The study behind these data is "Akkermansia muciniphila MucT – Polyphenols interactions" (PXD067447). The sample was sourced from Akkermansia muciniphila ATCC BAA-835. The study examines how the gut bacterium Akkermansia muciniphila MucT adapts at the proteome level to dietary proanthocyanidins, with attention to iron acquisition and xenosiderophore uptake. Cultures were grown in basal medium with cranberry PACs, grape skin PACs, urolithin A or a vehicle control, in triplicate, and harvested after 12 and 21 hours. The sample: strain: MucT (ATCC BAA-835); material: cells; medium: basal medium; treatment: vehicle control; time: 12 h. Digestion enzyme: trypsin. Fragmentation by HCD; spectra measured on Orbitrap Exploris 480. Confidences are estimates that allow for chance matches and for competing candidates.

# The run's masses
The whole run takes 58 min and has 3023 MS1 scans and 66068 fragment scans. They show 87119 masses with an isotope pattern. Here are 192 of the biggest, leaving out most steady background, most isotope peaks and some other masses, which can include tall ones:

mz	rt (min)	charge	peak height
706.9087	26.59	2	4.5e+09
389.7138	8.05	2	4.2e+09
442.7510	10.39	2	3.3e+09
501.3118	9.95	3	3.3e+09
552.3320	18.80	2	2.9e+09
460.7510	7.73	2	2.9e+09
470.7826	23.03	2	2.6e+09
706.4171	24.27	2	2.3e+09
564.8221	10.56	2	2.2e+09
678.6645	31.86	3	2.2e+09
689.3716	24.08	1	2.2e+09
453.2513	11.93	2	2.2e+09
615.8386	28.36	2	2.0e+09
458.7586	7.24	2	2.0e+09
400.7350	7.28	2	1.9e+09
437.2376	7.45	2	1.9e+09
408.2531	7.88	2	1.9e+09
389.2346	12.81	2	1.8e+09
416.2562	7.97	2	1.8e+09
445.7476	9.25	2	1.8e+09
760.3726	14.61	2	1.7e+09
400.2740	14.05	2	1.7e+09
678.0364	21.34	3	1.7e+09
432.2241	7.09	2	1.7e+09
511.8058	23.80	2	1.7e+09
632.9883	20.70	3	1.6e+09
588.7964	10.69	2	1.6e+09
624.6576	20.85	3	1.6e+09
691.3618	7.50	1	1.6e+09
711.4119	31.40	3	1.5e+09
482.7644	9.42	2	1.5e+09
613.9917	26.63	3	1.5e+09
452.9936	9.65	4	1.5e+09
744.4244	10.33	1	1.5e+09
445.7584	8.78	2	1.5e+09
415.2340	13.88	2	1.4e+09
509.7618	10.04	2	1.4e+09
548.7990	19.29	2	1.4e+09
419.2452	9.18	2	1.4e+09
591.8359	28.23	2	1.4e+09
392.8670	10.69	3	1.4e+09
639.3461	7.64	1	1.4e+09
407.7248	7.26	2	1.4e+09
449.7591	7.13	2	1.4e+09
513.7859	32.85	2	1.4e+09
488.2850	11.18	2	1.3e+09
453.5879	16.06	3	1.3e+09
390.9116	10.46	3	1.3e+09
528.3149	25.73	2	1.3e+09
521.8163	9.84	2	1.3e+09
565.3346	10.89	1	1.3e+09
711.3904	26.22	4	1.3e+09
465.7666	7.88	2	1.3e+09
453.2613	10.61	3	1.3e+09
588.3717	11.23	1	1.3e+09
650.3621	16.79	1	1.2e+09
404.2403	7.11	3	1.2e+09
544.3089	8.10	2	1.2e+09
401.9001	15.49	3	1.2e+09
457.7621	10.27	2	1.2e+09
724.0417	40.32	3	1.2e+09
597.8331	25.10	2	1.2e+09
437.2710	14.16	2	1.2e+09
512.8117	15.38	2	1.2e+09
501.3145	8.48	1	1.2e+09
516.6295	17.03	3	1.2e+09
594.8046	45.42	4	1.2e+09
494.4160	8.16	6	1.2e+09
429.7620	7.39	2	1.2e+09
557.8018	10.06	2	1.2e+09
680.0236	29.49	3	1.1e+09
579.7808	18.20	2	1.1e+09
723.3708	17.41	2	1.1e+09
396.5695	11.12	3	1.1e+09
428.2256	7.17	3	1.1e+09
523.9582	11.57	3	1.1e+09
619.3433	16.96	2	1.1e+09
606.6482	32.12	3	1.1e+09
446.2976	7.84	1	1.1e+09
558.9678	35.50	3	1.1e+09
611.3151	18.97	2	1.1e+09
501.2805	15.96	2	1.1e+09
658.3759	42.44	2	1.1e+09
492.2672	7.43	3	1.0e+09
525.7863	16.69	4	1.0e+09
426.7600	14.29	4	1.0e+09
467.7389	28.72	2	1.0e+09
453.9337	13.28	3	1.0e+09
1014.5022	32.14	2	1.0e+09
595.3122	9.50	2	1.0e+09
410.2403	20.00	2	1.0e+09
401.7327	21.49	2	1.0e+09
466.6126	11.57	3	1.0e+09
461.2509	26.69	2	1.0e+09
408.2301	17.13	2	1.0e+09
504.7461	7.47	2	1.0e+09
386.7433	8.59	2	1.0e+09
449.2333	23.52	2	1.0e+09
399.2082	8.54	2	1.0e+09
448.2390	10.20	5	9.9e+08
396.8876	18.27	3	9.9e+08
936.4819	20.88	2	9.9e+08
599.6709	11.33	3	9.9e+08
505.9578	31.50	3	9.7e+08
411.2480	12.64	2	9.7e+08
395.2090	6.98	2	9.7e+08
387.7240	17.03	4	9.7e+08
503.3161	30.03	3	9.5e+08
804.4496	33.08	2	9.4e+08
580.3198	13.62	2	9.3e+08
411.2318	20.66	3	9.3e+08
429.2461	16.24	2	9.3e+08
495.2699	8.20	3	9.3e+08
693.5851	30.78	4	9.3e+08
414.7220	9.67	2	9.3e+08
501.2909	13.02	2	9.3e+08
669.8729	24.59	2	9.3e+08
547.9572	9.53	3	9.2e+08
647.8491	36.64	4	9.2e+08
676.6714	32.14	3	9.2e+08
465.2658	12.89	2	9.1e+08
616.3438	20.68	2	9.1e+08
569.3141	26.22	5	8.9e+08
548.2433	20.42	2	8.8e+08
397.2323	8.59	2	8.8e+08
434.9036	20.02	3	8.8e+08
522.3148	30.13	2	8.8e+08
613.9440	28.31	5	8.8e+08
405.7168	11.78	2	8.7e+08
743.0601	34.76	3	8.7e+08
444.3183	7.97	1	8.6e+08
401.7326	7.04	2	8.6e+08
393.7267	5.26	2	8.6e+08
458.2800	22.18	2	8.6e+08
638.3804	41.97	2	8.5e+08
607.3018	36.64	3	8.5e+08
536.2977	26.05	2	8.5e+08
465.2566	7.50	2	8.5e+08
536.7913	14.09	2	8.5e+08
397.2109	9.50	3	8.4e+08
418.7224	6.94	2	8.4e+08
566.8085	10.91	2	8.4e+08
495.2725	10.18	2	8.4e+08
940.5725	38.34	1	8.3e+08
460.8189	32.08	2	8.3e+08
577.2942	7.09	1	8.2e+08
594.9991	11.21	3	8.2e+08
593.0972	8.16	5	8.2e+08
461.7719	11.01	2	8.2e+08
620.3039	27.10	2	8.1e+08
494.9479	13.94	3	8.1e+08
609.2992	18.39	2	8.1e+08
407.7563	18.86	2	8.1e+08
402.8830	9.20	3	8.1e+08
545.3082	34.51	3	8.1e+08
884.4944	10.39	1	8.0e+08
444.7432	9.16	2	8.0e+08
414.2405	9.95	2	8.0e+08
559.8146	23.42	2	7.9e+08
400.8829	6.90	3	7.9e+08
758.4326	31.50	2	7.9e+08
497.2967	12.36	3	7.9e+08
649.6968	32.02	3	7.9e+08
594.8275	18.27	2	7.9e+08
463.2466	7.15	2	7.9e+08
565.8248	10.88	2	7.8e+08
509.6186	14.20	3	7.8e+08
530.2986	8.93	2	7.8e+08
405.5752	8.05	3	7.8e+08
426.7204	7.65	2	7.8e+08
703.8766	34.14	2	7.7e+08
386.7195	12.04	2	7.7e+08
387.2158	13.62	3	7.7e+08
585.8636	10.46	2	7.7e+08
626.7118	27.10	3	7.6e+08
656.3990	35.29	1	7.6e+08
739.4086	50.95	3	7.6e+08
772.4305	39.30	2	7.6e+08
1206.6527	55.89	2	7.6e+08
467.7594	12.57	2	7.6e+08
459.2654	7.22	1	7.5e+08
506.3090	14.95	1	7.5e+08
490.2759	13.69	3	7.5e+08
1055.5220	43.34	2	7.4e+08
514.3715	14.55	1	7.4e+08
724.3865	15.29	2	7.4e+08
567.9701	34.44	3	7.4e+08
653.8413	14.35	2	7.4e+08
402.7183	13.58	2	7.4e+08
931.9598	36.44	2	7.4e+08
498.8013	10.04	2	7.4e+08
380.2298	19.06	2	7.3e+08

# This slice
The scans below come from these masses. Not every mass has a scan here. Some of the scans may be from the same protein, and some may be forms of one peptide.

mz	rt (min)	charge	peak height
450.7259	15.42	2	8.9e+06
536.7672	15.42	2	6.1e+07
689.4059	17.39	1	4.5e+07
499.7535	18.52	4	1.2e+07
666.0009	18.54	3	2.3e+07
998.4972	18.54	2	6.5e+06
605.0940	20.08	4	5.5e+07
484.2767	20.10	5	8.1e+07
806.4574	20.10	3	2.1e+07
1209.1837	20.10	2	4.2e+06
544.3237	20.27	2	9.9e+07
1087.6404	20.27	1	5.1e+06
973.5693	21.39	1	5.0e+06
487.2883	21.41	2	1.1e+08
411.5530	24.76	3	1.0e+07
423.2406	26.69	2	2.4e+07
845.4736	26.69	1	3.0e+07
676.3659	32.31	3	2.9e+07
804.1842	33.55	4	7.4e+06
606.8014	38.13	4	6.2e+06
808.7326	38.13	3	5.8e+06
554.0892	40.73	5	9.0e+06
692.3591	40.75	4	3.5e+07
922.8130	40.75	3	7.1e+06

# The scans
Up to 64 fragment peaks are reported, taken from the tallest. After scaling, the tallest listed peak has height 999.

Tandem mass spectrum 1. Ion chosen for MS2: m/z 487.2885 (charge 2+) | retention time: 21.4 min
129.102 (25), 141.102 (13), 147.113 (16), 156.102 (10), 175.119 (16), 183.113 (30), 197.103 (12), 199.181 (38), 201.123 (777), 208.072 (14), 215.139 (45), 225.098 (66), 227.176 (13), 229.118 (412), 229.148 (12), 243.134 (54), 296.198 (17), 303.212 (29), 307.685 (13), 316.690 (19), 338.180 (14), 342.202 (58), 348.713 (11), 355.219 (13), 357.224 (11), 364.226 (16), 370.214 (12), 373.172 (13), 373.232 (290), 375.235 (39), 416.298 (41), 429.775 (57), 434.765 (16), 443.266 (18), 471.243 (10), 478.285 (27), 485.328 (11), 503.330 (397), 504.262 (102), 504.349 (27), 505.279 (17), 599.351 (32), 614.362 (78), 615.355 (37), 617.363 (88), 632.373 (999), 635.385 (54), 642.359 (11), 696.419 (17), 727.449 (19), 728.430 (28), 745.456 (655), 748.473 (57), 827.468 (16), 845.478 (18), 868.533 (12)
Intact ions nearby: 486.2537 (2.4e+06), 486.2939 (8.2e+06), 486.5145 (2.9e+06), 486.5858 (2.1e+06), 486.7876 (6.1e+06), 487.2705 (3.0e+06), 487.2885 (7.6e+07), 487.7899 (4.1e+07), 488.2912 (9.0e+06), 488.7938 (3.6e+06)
Call: DLIESIRK - 99%
Protein: Uncharacterized protein (Amuc_1473, B2UL22)
Marked peaks:
m/z 147.113: y1
m/z 303.212: y2
m/z 416.298: y3
m/z 503.330: y4
m/z 632.373: y5
m/z 316.690: y5^2
m/z 745.456: y6
m/z 373.232: y6^2
m/z 429.775: y7^2
m/z 229.118: b2
m/z 342.202: b3
m/z 471.243: b4
m/z 827.468: b7
m/z 129.102: y1-18
m/z 614.362: y5-18
m/z 307.685: y5-18^2
m/z 727.449: y6-18
m/z 728.430: y6-17
m/z 364.226: y6-18^2
m/z 201.123: a2
m/z 478.285: precursor-18^2
m/z 199.181: int. LI-28
m/z 215.139: int. IE-28
m/z 227.176: int. LI
m/z 243.134: int. IE
m/z 357.224: int. SIR

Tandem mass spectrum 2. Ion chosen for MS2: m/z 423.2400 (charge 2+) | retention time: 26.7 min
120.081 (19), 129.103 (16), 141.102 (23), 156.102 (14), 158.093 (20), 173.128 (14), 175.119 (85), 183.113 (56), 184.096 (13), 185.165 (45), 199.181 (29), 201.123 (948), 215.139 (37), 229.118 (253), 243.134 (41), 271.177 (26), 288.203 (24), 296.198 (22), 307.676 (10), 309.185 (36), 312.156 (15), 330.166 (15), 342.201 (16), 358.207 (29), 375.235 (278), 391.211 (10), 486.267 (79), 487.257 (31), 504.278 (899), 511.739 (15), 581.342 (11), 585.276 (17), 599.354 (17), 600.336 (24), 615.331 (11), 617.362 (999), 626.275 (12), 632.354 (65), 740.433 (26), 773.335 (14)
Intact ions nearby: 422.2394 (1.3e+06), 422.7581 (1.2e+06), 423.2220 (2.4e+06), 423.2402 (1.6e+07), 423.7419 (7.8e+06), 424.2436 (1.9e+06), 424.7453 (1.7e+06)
Against scan 1, the neutral mass is about 128.10 Da lighter. Shared peaks include scan 1's b2 and b3. Moved by the same mass: that scan's y2 to 175.119 (y1 here), y3 to 288.203 (y2 here), y4 to 375.235 (y3 here), y5 to 504.278 (y4 here), y6 to 617.362 (y5 here).
Call: DLIESIR - 99%
Protein: Uncharacterized protein (Amuc_1473, B2UL22)
Marked peaks:
m/z 175.119: y1
m/z 288.203: y2
m/z 375.235: y3
m/z 504.278: y4
m/z 617.362: y5
m/z 309.185: y5^2
m/z 229.118: b2
m/z 342.201: b3
m/z 158.093: y1-17
m/z 271.177: y2-17
m/z 358.207: y3-17
m/z 486.267: y4-18
m/z 599.354: y5-18
m/z 600.336: y5-17
m/z 201.123: a2
m/z 215.139: int. IE-28
m/z 243.134: int. IE
m/z 312.156: int. IES-18
m/z 330.166: int. IES

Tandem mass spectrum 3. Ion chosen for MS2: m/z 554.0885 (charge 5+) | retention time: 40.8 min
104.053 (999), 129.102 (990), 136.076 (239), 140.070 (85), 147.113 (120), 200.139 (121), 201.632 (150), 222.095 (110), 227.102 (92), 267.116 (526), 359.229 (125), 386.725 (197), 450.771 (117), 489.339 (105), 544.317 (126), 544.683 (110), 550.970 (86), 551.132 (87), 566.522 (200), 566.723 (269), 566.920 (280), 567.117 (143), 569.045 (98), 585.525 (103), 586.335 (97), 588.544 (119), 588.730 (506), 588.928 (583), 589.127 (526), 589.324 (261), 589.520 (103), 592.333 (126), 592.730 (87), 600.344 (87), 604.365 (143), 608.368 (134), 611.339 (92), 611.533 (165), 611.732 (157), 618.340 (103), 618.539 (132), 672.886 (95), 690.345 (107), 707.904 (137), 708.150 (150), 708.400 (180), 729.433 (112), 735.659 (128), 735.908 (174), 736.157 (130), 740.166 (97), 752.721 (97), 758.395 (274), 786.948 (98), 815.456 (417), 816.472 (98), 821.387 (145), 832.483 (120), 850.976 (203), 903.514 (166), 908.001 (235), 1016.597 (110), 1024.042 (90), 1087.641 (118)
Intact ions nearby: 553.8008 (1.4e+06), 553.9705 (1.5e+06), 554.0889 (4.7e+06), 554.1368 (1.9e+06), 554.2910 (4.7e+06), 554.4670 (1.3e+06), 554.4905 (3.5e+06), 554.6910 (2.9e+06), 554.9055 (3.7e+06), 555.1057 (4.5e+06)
Call: MYAKPETMNAGDLEKALADLDKTIK - 99%
Protein: Uncharacterized protein (Amuc_1473, B2UL22)
Marked peaks:
m/z 147.113: y1
m/z 489.339: y4
m/z 604.365: y5
m/z 359.229: y6^2
m/z 832.483: y7
m/z 903.514: y8
m/z 1016.597: y9
m/z 1087.641: y10
m/z 544.317: y10^2
m/z 608.368: y11^2
m/z 672.886: y12^2
m/z 729.433: y13^2
m/z 786.948: y14^2
m/z 815.456: y15^2
m/z 850.976: y16^2
m/z 908.001: y17^2
m/z 1024.042: y19^2
m/z 758.395: y21^3
m/z 821.387: b7
m/z 129.102: y1-18
m/z 267.116: a2
m/z 104.053: Imm-M
m/z 136.076: Imm-Y

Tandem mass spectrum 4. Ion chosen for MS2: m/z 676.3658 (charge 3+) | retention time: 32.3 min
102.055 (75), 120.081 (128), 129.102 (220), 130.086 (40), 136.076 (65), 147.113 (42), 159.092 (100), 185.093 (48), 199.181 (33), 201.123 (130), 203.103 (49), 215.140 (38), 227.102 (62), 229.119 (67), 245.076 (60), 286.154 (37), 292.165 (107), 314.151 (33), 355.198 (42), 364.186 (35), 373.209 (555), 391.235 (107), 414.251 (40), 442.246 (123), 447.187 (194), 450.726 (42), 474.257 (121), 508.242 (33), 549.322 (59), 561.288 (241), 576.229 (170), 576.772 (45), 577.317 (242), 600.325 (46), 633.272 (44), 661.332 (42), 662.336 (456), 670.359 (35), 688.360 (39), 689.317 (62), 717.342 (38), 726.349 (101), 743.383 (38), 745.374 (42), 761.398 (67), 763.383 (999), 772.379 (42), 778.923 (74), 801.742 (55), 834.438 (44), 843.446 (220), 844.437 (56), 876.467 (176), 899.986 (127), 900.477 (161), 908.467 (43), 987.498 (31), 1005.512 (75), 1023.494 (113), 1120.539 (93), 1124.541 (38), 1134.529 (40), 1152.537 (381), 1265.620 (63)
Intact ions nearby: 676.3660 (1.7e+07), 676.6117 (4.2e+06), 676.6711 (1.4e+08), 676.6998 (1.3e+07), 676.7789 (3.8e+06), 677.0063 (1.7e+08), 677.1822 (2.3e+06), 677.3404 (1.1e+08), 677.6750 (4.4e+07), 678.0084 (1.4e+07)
Relative to scan 1, this peptide measures about 1053.51 Da heavier. Shared peaks include that scan's b2. Shifted by that mass, divided by the ion's charge: that scan's y5^2 to 843.446 (y15^2 here), y6^2 to 899.986 (y16^2 here).
Call: DLIESIRKATPDELEAAR - 90%
Protein: Uncharacterized protein (Amuc_1473, B2UL22)
Marked peaks:
m/z 688.360: y6
m/z 450.726: y8^2
m/z 778.923: y14^2
m/z 843.446: y15^2
m/z 899.986: y16^2
m/z 600.325: y16^3
m/z 229.119: b2
m/z 670.359: b12^2
m/z 834.438: y15-18^2
m/z 201.123: a2
m/z 102.055: Imm-E
Further peaks fit a co-eluting peptide: YKVWPSFDEITTSTPEK (3+, m/z 676.67): y1 147.113, b2 292.165, y3 373.209, b3 391.235, y4 474.257, y5 561.288, b4 577.317, y6 662.336, b6 761.398, y7 763.383, y8 876.467, b7 908.467, y9 1005.512, b8 1023.494, y10 1120.539, b9 1152.537, b10 1265.620

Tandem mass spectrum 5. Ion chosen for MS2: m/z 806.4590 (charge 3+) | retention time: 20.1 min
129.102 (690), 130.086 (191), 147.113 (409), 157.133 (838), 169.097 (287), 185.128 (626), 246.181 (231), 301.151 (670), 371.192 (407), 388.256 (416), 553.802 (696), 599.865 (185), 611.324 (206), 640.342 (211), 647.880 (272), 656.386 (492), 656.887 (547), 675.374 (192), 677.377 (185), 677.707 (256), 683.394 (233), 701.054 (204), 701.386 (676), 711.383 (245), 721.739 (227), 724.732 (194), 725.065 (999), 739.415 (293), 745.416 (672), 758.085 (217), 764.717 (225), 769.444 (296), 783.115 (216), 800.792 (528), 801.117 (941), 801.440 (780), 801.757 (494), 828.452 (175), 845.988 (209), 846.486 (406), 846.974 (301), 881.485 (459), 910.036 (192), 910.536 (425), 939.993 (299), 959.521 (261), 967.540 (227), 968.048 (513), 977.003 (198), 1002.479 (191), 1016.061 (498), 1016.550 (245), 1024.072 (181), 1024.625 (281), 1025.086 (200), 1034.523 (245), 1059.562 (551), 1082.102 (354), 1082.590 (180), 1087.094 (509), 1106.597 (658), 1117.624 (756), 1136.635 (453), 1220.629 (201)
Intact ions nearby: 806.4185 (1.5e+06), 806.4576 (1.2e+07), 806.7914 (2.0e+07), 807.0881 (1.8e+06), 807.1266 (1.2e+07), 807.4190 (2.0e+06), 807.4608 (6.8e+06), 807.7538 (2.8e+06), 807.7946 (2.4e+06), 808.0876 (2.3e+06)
Call: ALADLDKTIKKNPQGLAHDAAVK - 99%
Protein: Uncharacterized protein (Amuc_1473, B2UL22)
Marked peaks:
m/z 147.113: y1
m/z 246.181: y2
m/z 388.256: y4
m/z 640.342: y6
m/z 711.383: y7
m/z 881.485: y9
m/z 1106.597: y11
m/z 553.802: y11^2
m/z 1220.629: y12
m/z 845.988: y16^2
m/z 910.036: y17^2
m/z 967.540: y18^2
m/z 185.128: b2
m/z 371.192: b4
m/z 828.452: b8
m/z 656.386: b12^2
m/z 129.102: y1-18
m/z 130.086: y1-17
m/z 157.133: a2
m/z 656.887: b12^2 13C
m/z 846.486: y16^2 13C
m/z 968.048: y18^2 13C

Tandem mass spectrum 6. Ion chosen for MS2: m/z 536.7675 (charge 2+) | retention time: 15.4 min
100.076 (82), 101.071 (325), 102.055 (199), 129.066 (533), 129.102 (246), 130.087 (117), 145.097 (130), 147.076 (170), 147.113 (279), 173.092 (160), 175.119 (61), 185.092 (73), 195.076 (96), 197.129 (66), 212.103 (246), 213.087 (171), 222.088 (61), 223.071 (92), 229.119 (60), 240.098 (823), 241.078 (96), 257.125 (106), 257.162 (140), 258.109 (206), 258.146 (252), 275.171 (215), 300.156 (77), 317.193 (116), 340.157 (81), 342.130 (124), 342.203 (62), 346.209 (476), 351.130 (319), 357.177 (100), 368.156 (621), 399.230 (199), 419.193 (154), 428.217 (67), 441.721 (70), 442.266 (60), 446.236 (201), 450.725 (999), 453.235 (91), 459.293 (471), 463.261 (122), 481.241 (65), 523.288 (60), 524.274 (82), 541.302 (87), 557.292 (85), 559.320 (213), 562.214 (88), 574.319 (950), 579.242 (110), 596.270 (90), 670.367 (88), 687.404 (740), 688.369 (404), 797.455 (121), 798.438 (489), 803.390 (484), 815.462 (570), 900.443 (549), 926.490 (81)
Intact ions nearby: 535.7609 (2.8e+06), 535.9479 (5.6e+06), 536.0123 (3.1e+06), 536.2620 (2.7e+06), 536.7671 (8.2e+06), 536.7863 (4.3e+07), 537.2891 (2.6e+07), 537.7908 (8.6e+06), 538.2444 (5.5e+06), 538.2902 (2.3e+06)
Call: ATPDELEAAR - 99%
Protein: Uncharacterized protein (Amuc_1473, B2UL22)
Marked peaks:
m/z 175.119: y1
m/z 317.193: y3
m/z 446.236: y4
m/z 559.320: y5
m/z 688.369: y6
m/z 803.390: y7
m/z 900.443: y8
m/z 450.725: y8^2
m/z 173.092: b2
m/z 441.721: y8-18^2
m/z 145.097: a2
m/z 342.130: int. PDE
m/z 102.055: Imm-E
Further peaks fit a co-eluting peptide: EQQLDLAQK (2+, m/z 536.79): y1 147.113, b2 258.109, y2 275.171, y3 346.209, y4 459.293, y5 574.319, y6 687.404, y7 815.462

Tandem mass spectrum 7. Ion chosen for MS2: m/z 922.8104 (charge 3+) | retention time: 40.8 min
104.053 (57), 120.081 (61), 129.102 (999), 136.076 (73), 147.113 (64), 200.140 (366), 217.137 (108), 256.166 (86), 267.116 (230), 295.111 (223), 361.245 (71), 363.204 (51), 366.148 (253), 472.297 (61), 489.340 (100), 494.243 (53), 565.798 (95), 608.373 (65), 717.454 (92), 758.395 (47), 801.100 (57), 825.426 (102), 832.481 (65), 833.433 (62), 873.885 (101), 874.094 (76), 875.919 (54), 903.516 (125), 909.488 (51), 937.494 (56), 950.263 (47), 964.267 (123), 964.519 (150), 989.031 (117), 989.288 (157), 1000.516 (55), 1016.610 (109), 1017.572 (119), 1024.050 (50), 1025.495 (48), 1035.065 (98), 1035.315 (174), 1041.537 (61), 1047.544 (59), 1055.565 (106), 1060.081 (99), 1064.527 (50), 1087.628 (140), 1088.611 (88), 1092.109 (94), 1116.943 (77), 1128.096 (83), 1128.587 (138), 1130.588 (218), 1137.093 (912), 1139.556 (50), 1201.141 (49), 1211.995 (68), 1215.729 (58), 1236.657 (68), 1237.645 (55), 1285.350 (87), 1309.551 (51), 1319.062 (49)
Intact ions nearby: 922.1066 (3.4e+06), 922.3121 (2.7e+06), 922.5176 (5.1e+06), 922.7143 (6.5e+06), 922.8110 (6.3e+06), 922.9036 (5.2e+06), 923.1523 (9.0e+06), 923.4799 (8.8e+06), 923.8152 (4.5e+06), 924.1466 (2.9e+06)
The same neutral mass as scan 3, in a different charge state and at about the same time. Recurring here: scan 3's y1, y4, y7, y8, y9, y10, y11^2 and y19^2.
Call: MYAKPETMNAGDLEKALADLDKTIK - 99%
Protein: Uncharacterized protein (Amuc_1473, B2UL22)
Marked peaks:
m/z 147.113: y1
m/z 361.245: y3
m/z 489.340: y4
m/z 717.454: y6
m/z 832.481: y7
m/z 903.516: y8
m/z 1016.610: y9
m/z 1087.628: y10
m/z 1215.729: y11
m/z 608.373: y11^2
m/z 1024.050: y19^2
m/z 1137.093: y21^2
m/z 1201.141: y22^2
m/z 801.100: y22^3
m/z 1236.657: y23^2
m/z 295.111: b2
m/z 366.148: b3
m/z 494.243: b4
m/z 1309.551: b12
m/z 875.919: b16^2
m/z 1025.495: b19^2
m/z 1139.556: b21^2
m/z 129.102: y1-18
m/z 964.519: y18-18^2
m/z 1128.096: y21-18^2
m/z 1128.587: y21-17^2
m/z 267.116: a2
m/z 200.140: int. AK
m/z 256.166: int. ALA
m/z 363.204: int. YAK
m/z 104.053: Imm-M
m/z 136.076: Imm-Y

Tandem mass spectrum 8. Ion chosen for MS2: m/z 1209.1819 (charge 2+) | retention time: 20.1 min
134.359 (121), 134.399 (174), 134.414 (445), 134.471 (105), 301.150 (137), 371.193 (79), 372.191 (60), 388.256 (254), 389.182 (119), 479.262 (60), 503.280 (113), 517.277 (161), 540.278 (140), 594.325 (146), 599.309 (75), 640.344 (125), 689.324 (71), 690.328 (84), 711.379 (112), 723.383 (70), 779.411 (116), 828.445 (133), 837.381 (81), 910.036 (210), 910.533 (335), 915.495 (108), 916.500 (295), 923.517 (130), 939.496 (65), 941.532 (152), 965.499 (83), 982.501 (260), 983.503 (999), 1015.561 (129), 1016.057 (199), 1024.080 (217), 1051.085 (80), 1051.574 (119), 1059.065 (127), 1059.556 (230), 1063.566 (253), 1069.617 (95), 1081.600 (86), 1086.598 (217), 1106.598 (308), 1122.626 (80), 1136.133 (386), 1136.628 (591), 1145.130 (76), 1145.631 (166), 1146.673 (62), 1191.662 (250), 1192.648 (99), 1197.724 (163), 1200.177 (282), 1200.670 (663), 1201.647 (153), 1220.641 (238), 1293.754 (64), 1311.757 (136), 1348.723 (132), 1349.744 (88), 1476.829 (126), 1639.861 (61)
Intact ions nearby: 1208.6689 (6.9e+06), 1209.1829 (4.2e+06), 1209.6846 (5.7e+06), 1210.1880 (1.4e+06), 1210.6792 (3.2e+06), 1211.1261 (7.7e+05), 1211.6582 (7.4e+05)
The same neutral mass as scan 5, at another charge and at about the same time. Shared peaks include scan 5's b4, b8, y4, y6, y7, y11, y12 and y17^2.
Call: ALADLDKTIKKNPQGLAHDAAVK - 99%
Protein: Uncharacterized protein (Amuc_1473, B2UL22)
Marked peaks:
m/z 388.256: y4
m/z 503.280: y5
m/z 640.344: y6
m/z 711.379: y7
m/z 1106.598: y11
m/z 1220.641: y12
m/z 1348.723: y13
m/z 1476.829: y14
m/z 910.036: y17^2
m/z 1024.080: y19^2
m/z 1081.600: y20^2
m/z 371.193: b4
m/z 599.309: b6
m/z 828.445: b8
m/z 941.532: b9
m/z 1069.617: b10
m/z 1197.724: b11
m/z 1311.757: b12
m/z 1015.561: b19^2
m/z 1051.085: b20^2
m/z 1086.598: b21^2
m/z 1136.133: b22^2
m/z 923.517: b9-18
m/z 1293.754: b12-18
m/z 1200.177: precursor-18^2
m/z 1200.670: precursor-17^2
m/z 910.533: y17^2 13C
m/z 1016.057: b19^2 13C
m/z 1136.628: b22^2 13C

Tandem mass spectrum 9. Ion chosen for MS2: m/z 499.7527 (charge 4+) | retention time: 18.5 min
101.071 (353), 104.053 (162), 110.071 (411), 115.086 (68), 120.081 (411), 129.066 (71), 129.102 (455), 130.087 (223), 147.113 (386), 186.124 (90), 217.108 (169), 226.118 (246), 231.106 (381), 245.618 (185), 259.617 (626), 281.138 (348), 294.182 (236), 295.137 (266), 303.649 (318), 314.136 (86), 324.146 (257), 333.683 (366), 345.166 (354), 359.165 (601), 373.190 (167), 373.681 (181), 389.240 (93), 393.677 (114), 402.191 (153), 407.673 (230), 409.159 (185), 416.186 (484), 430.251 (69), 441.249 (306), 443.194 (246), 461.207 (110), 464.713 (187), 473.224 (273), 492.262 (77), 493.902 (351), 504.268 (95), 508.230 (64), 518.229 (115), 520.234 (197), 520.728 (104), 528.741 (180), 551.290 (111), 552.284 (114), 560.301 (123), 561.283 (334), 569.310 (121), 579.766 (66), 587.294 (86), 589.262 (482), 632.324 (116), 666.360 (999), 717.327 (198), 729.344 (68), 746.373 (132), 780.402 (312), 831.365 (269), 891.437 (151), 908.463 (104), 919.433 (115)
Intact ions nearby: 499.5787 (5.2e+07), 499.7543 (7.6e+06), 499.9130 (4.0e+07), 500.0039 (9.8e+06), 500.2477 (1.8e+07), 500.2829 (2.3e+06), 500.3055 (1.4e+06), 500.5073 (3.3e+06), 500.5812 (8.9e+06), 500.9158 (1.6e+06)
Call: IGKMYAKPETMNAGDLEK - 90%
Protein: Uncharacterized protein (Amuc_1473, B2UL22)
Marked peaks:
m/z 147.113: y1
m/z 389.240: y3
m/z 504.268: y4
m/z 561.283: y5
m/z 632.324: y6
m/z 746.373: y7
m/z 373.681: y7^2
m/z 430.251: b4
m/z 560.301: b10^2
m/z 129.102: y1-18
m/z 130.087: y1-17
m/z 729.344: y7-17
m/z 551.290: b10-18^2
m/z 104.053: Imm-M
Further peaks fit a co-eluting peptide: HWHGAQNPQFFK (3+, m/z 499.58): y2 294.182, b2 324.146, y3 441.249, b3 461.207, b4 518.229, y4 569.310, b5 589.262, y5 666.360, b6 717.327, y6 780.402, b7 831.365, y7 908.463

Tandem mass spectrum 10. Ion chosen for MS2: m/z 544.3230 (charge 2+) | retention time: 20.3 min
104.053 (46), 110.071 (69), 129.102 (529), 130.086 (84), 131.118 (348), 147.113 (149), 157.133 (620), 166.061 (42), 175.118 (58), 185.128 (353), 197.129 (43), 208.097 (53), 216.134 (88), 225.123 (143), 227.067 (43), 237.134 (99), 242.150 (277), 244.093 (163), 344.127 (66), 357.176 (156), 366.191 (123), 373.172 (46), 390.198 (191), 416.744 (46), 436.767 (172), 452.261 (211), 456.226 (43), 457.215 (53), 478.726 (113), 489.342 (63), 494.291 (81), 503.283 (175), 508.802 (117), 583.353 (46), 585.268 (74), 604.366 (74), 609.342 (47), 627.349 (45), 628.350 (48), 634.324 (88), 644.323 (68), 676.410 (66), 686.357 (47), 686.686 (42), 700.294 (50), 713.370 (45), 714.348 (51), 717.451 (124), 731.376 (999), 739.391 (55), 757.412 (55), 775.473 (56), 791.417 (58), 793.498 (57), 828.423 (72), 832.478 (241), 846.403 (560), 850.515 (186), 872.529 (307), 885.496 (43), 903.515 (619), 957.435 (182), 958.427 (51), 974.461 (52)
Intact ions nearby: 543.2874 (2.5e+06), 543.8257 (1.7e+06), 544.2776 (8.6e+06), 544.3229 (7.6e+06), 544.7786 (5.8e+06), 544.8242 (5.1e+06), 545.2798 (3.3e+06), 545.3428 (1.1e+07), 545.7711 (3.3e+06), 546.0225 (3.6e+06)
Compared with scan 3, this peptide measures about 1678.77 Da lighter. Recurring here: that scan's y1, y4, y5, y7 and y8.
Call: ALADLDKTIK - 99%
Protein: Uncharacterized protein (Amuc_1473, B2UL22)
Marked peaks:
m/z 147.113: y1
m/z 489.342: y4
m/z 604.366: y5
m/z 717.451: y6
m/z 832.478: y7
m/z 416.744: y7^2
m/z 903.515: y8
m/z 452.261: y8^2
m/z 508.802: y9^2
m/z 185.128: b2
m/z 129.102: y1-18
m/z 130.086: y1-17
m/z 885.496: y8-18
m/z 157.133: a2
Further peaks fit a co-eluting peptide: SKPVCITLVK (2+, m/z 544.33): b2 216.134, b6 628.350, y6 676.410, y7 775.473, y8 872.529

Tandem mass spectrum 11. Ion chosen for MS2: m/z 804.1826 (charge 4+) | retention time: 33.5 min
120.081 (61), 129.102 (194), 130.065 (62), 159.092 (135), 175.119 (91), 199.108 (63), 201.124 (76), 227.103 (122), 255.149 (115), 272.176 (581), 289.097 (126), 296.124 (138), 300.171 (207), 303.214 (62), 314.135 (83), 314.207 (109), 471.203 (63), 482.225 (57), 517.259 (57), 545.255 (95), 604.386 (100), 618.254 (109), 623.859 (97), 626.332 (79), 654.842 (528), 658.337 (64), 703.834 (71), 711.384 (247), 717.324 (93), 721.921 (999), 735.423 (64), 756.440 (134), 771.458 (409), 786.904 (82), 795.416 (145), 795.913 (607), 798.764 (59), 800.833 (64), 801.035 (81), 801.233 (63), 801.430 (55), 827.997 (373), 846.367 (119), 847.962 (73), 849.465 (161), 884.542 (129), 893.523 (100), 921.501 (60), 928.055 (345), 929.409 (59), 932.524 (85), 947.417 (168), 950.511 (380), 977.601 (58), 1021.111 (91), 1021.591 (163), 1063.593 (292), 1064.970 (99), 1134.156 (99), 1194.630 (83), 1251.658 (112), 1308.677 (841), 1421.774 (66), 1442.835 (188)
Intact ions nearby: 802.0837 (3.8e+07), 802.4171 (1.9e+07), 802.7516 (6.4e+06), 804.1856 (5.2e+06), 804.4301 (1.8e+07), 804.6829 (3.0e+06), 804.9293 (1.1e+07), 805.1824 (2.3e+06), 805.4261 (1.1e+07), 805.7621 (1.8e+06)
Call: NC[Propionamide]TVEVETPESVSLLVPVSGGIKDSVTVKR - 75% or none of these - 25%
Protein: Uncharacterized protein (Amuc_1473, B2UL22), if the peptide is right
Marked peaks:
m/z 175.119: y1
m/z 303.214: y2
m/z 623.859: y12^2
m/z 1442.835: y14
m/z 721.921: y14^2
m/z 771.458: y15^2
m/z 827.997: y16^2
m/z 884.542: y17^2
m/z 928.055: y18^2
m/z 1021.111: y20^2
m/z 1134.156: y22^2
m/z 756.440: y22^3
m/z 289.097: b2
m/z 618.254: b5
m/z 717.324: b6
m/z 846.367: b7
m/z 947.417: b8
m/z 471.203: b4-18
m/z 929.409: b8-18
m/z 296.124: int. PES-18
m/z 314.135: int. PES
m/z 314.207: int. SLL

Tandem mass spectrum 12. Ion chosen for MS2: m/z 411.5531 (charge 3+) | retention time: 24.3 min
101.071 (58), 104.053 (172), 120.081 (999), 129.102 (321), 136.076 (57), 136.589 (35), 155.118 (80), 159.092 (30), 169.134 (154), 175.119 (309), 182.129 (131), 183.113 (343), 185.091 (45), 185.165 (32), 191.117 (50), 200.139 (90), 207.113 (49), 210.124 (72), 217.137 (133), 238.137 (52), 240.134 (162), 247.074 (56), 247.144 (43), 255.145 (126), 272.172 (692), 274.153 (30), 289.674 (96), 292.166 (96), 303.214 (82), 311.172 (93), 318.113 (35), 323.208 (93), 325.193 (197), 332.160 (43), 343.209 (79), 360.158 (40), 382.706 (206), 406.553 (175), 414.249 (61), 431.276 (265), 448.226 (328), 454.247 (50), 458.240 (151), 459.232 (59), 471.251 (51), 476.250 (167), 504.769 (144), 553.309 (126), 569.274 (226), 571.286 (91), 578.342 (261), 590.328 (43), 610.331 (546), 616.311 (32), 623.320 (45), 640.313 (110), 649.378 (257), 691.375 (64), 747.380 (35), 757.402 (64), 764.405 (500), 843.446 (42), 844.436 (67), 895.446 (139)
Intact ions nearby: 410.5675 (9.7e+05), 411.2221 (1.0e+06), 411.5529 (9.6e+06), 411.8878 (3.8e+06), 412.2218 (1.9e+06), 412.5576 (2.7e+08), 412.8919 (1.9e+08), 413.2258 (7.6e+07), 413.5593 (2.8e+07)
Call: [Gln->pyro-Glu]-QLLMDAFQKR - 99%
Protein: a variant or close relative of Uncharacterized protein (Amuc_1473, B2UL22)
Marked peaks:
m/z 175.119: y1
m/z 303.214: y2
m/z 431.276: y3
m/z 578.342: y4
m/z 289.674: y4^2
m/z 649.378: y5
m/z 325.193: y5^2
m/z 764.405: y6
m/z 382.706: y6^2
m/z 895.446: y7
m/z 448.226: y7^2
m/z 504.769: y8^2
m/z 414.249: y3-17
m/z 747.380: y6-17
m/z 207.113: b2-18
m/z 247.074: int. MD
m/z 318.113: int. MDA
m/z 360.158: int. LMD
m/z 101.071: Imm-Q
m/z 104.053: Imm-M
m/z 120.081: Imm-F

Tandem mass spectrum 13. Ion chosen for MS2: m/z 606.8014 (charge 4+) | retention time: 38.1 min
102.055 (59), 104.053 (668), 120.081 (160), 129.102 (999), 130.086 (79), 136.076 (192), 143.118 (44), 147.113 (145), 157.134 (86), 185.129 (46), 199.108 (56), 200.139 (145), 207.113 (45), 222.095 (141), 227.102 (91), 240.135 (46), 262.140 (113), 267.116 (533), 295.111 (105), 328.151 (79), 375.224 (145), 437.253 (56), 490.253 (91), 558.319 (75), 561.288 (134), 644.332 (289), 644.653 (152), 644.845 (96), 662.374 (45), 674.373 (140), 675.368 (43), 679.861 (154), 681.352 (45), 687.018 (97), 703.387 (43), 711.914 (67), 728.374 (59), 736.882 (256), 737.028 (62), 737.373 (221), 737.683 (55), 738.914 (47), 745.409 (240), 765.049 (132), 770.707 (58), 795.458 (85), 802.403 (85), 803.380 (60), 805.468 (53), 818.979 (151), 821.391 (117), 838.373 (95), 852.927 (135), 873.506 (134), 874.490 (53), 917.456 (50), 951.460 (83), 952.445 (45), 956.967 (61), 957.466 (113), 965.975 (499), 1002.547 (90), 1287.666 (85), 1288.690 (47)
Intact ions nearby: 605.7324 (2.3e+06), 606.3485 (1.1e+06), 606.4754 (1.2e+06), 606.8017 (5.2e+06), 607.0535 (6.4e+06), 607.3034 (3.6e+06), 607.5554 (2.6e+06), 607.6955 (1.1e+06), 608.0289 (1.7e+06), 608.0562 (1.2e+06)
Compared with scan 3, this peptide measures about 342.23 Da lighter. The peaks in common include that scan's b7 and y1. Moved by the same mass: that scan's y5 to 262.140 (y2 here), y7 to 490.253 (y4 here), y8 to 561.288 (y5 here), y9 to 674.373 (y6 here), y10 to 745.409 (y7 here).
Call: MYAKPETMNAGDLEKALADLDK - 99%
Protein: Uncharacterized protein (Amuc_1473, B2UL22)
Marked peaks:
m/z 147.113: y1
m/z 262.140: y2
m/z 375.224: y3
m/z 490.253: y4
m/z 561.288: y5
m/z 674.373: y6
m/z 745.409: y7
m/z 873.506: y8
m/z 437.253: y8^2
m/z 1002.547: y9
m/z 558.319: y10^2
m/z 679.861: y13^2
m/z 736.882: y14^2
m/z 802.403: y15^2
m/z 852.927: y16^2
m/z 917.456: y17^2
m/z 965.975: y18^2
m/z 687.018: y19^3
m/z 765.049: y21^3
m/z 295.111: b2
m/z 821.391: b7
m/z 129.102: y1-18
m/z 130.086: y1-17
m/z 956.967: y18-18^2
m/z 957.466: y18-17^2
m/z 803.380: b7-18
m/z 267.116: a2
m/z 157.134: int. AL-28
m/z 185.129: int. AL
m/z 199.108: int. PE-28
m/z 200.139: int. AK
m/z 227.102: int. PE
m/z 328.151: int. PET
m/z 102.055: Imm-E
m/z 104.053: Imm-M
m/z 136.076: Imm-Y

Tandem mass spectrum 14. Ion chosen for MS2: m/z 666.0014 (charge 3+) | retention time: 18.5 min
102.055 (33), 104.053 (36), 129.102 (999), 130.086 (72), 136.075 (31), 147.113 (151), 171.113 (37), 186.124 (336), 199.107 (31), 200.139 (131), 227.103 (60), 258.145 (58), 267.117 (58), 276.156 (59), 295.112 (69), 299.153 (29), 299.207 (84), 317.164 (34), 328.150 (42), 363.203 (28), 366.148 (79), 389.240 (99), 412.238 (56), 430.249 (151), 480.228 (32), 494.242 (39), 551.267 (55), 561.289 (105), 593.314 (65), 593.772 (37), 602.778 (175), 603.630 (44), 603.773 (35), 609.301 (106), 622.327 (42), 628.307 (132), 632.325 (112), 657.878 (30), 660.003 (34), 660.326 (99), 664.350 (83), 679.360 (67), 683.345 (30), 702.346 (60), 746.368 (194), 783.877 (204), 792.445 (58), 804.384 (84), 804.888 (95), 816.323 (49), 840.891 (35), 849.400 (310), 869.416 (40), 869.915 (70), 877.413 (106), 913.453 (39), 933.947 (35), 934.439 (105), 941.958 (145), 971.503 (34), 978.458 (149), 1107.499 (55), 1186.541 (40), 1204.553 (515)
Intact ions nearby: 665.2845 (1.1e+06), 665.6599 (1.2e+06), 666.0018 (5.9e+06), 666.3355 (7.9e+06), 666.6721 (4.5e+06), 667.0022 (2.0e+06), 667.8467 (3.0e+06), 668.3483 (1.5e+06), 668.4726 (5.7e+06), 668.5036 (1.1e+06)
Same neutral mass as scan 9, at another charge and at about the same time. Shared peaks include that scan's b4, y1, y3, y5, y6 and y7.
Call: IGKMYAKPETMNAGDLEK - 99%
Protein: Uncharacterized protein (Amuc_1473, B2UL22)
Marked peaks:
m/z 147.113: y1
m/z 276.156: y2
m/z 389.240: y3
m/z 561.289: y5
m/z 632.325: y6
m/z 746.368: y7
m/z 877.413: y8
m/z 978.458: y9
m/z 1107.499: y10
m/z 1204.553: y11
m/z 602.778: y11^2
m/z 702.346: y13^2
m/z 783.877: y14^2
m/z 849.400: y15^2
m/z 913.453: y16^2
m/z 609.301: y16^3
m/z 941.958: y17^2
m/z 628.307: y17^3
m/z 171.113: b2
m/z 299.207: b3
m/z 430.249: b4
m/z 593.314: b5
m/z 664.350: b6
m/z 792.445: b7
m/z 804.384: b15^2
m/z 129.102: y1-18
m/z 130.086: y1-17
m/z 258.145: y2-18
m/z 1186.541: y11-18
m/z 593.772: y11-18^2
m/z 840.891: y15-17^2
m/z 412.238: b4-18
m/z 660.003: precursor-18^3
m/z 660.326: precursor-17^3
m/z 186.124: int. GK
m/z 199.107: int. PE-28
m/z 200.139: int. AK
m/z 227.103: int. PE
m/z 267.117: int. MY-28
m/z 295.112: int. MY
m/z 317.164: int. GKM
m/z 328.150: int. PET
m/z 363.203: int. YAK
m/z 366.148: int. MYA
m/z 480.228: int. GKMY
m/z 494.242: int. KMYA
m/z 102.055: Imm-E
m/z 104.053: Imm-M
m/z 136.075: Imm-Y
m/z 804.888: b15^2 13C

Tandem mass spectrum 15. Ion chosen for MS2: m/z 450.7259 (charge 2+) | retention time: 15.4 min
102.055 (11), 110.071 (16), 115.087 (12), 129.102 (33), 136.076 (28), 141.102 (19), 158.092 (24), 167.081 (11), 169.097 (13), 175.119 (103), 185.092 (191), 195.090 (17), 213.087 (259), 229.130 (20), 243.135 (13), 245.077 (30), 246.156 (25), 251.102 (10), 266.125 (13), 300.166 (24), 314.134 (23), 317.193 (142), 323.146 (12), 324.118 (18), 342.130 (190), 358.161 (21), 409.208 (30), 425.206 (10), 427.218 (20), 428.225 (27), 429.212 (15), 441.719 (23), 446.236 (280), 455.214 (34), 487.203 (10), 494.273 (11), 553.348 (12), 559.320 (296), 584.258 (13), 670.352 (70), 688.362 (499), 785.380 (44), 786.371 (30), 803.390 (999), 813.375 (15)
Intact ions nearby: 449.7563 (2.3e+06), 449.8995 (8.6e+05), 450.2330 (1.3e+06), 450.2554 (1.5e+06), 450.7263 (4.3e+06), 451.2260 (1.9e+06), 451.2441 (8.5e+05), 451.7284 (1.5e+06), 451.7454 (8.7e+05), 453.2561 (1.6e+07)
Relative to scan 6, this peptide measures about 172.08 Da lighter. The two peak together, so the shorter may have broken off the longer in the ion source. Shared peaks include that scan's y1, y3, y4, y5, y6 and y7.
Call: PDELEAAR - 99%
Protein: Uncharacterized protein (Amuc_1473, B2UL22)
Marked peaks:
m/z 175.119: y1
m/z 246.156: y2
m/z 317.193: y3
m/z 446.236: y4
m/z 559.320: y5
m/z 688.362: y6
m/z 803.390: y7
m/z 213.087: b2
m/z 342.130: b3
m/z 455.214: b4
m/z 584.258: b5
m/z 158.092: y1-17
m/z 229.130: y2-17
m/z 300.166: y3-17
m/z 428.225: y4-18
m/z 429.212: y4-17
m/z 670.352: y6-18
m/z 785.380: y7-18
m/z 324.118: b3-18
m/z 185.092: a2
m/z 314.134: a3
m/z 427.218: a4
m/z 441.719: precursor-18^2
m/z 243.135: int. EL
m/z 245.077: int. DE
m/z 358.161: int. DEL
m/z 487.203: int. DELE
m/z 102.055: Imm-E

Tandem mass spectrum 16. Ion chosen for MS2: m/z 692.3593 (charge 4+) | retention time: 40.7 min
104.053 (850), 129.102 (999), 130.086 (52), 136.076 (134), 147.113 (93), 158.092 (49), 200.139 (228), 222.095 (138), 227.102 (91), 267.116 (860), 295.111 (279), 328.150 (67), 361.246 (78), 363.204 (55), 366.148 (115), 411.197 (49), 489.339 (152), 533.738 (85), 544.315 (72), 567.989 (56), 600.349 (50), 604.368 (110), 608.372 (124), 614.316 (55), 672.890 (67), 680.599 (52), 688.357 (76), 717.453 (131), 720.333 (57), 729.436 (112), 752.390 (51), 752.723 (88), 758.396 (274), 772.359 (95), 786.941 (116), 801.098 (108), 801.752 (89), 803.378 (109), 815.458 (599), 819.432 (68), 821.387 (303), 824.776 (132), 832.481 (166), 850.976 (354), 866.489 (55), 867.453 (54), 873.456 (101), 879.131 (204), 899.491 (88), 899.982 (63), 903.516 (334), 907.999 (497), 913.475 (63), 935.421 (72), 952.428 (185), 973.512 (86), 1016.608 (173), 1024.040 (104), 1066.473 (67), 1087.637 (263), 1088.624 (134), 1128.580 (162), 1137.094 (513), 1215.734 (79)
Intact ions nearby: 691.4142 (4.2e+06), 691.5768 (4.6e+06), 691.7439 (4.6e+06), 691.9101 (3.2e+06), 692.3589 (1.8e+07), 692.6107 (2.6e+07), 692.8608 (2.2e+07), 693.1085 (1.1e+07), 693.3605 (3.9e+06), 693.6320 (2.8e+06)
Same neutral mass as scan 7, at another charge and at about the same time. Shared peaks include that scan's y8, y9, y10, y11, y11^2, y19^2, y21^2 and y22^3.
Call: MYAKPETMNAGDLEKALADLDKTIK - 99%
Protein: Uncharacterized protein (Amuc_1473, B2UL22)
Marked peaks:
m/z 147.113: y1
m/z 361.246: y3
m/z 489.339: y4
m/z 604.368: y5
m/z 717.453: y6
m/z 832.481: y7
m/z 903.516: y8
m/z 1016.608: y9
m/z 1087.637: y10
m/z 1215.734: y11
m/z 608.372: y11^2
m/z 672.890: y12^2
m/z 729.436: y13^2
m/z 786.941: y14^2
m/z 815.458: y15^2
m/z 850.976: y16^2
m/z 907.999: y17^2
m/z 973.512: y18^2
m/z 1024.040: y19^2
m/z 1137.094: y21^2
m/z 758.396: y21^3
m/z 801.098: y22^3
m/z 824.776: y23^3
m/z 879.131: y24^3
m/z 295.111: b2
m/z 366.148: b3
m/z 720.333: b6
m/z 821.387: b7
m/z 411.197: b7^2
m/z 952.428: b8
m/z 1066.473: b9
m/z 533.738: b9^2
m/z 129.102: y1-18
m/z 130.086: y1-17
m/z 899.491: y17-17^2
m/z 1128.580: y21-17^2
m/z 803.378: b7-18
m/z 267.116: a2
m/z 200.139: int. AK
m/z 227.102: int. PE
m/z 328.150: int. PET
m/z 363.204: int. YAK
m/z 104.053: Imm-M
m/z 136.076: Imm-Y

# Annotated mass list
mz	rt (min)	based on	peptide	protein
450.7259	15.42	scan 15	PDELEAAR	Uncharacterized protein (B2UL22)
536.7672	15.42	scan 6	ATPDELEAAR	Uncharacterized protein (B2UL22)
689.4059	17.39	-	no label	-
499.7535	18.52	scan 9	IGKMYAKPETMNAGDLEK	Uncharacterized protein (B2UL22)
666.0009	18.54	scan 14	IGKMYAKPETMNAGDLEK	Uncharacterized protein (B2UL22)
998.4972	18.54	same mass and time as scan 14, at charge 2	IGKMYAKPETMNAGDLEK	Uncharacterized protein (B2UL22)
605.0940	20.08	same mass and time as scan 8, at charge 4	ALADLDKTIKKNPQGLAHDAAVK	Uncharacterized protein (B2UL22)
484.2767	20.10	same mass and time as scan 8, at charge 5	ALADLDKTIKKNPQGLAHDAAVK	Uncharacterized protein (B2UL22)
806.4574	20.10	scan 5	ALADLDKTIKKNPQGLAHDAAVK	Uncharacterized protein (B2UL22)
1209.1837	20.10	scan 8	ALADLDKTIKKNPQGLAHDAAVK	Uncharacterized protein (B2UL22)
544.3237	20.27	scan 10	ALADLDKTIK	Uncharacterized protein (B2UL22)
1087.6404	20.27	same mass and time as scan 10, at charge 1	ALADLDKTIK	Uncharacterized protein (B2UL22)
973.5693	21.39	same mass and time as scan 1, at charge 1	DLIESIRK	Uncharacterized protein (B2UL22)
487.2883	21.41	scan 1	DLIESIRK	Uncharacterized protein (B2UL22)
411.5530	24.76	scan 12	[Gln->pyro-Glu]-QLLMDAFQKR	a variant or close relative of Uncharacterized protein (B2UL22)
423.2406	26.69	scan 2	DLIESIR	Uncharacterized protein (B2UL22)
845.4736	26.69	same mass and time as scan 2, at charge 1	DLIESIR	Uncharacterized protein (B2UL22)
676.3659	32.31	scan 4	DLIESIRKATPDELEAAR	Uncharacterized protein (B2UL22)
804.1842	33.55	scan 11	NC[Propionamide]TVEVETPESVSLLVPVSGGIKDSVTVKR (uncertain)	Uncharacterized protein (B2UL22), if the peptide is right
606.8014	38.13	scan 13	MYAKPETMNAGDLEKALADLDK	Uncharacterized protein (B2UL22)
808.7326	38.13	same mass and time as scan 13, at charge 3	MYAKPETMNAGDLEKALADLDK	Uncharacterized protein (B2UL22)
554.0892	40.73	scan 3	MYAKPETMNAGDLEKALADLDKTIK	Uncharacterized protein (B2UL22)
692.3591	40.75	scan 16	MYAKPETMNAGDLEKALADLDKTIK	Uncharacterized protein (B2UL22)
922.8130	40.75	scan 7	MYAKPETMNAGDLEKALADLDKTIK	Uncharacterized protein (B2UL22)

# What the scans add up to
- Scans 1, 2, 3, 4, 5, 6, 7, 8, 9, 10, 12, 13, 14, 15 and 16: 11 peptides of Uncharacterized protein (Amuc_1473, B2UL22) or of its close relatives. Scan 11 may belong here too.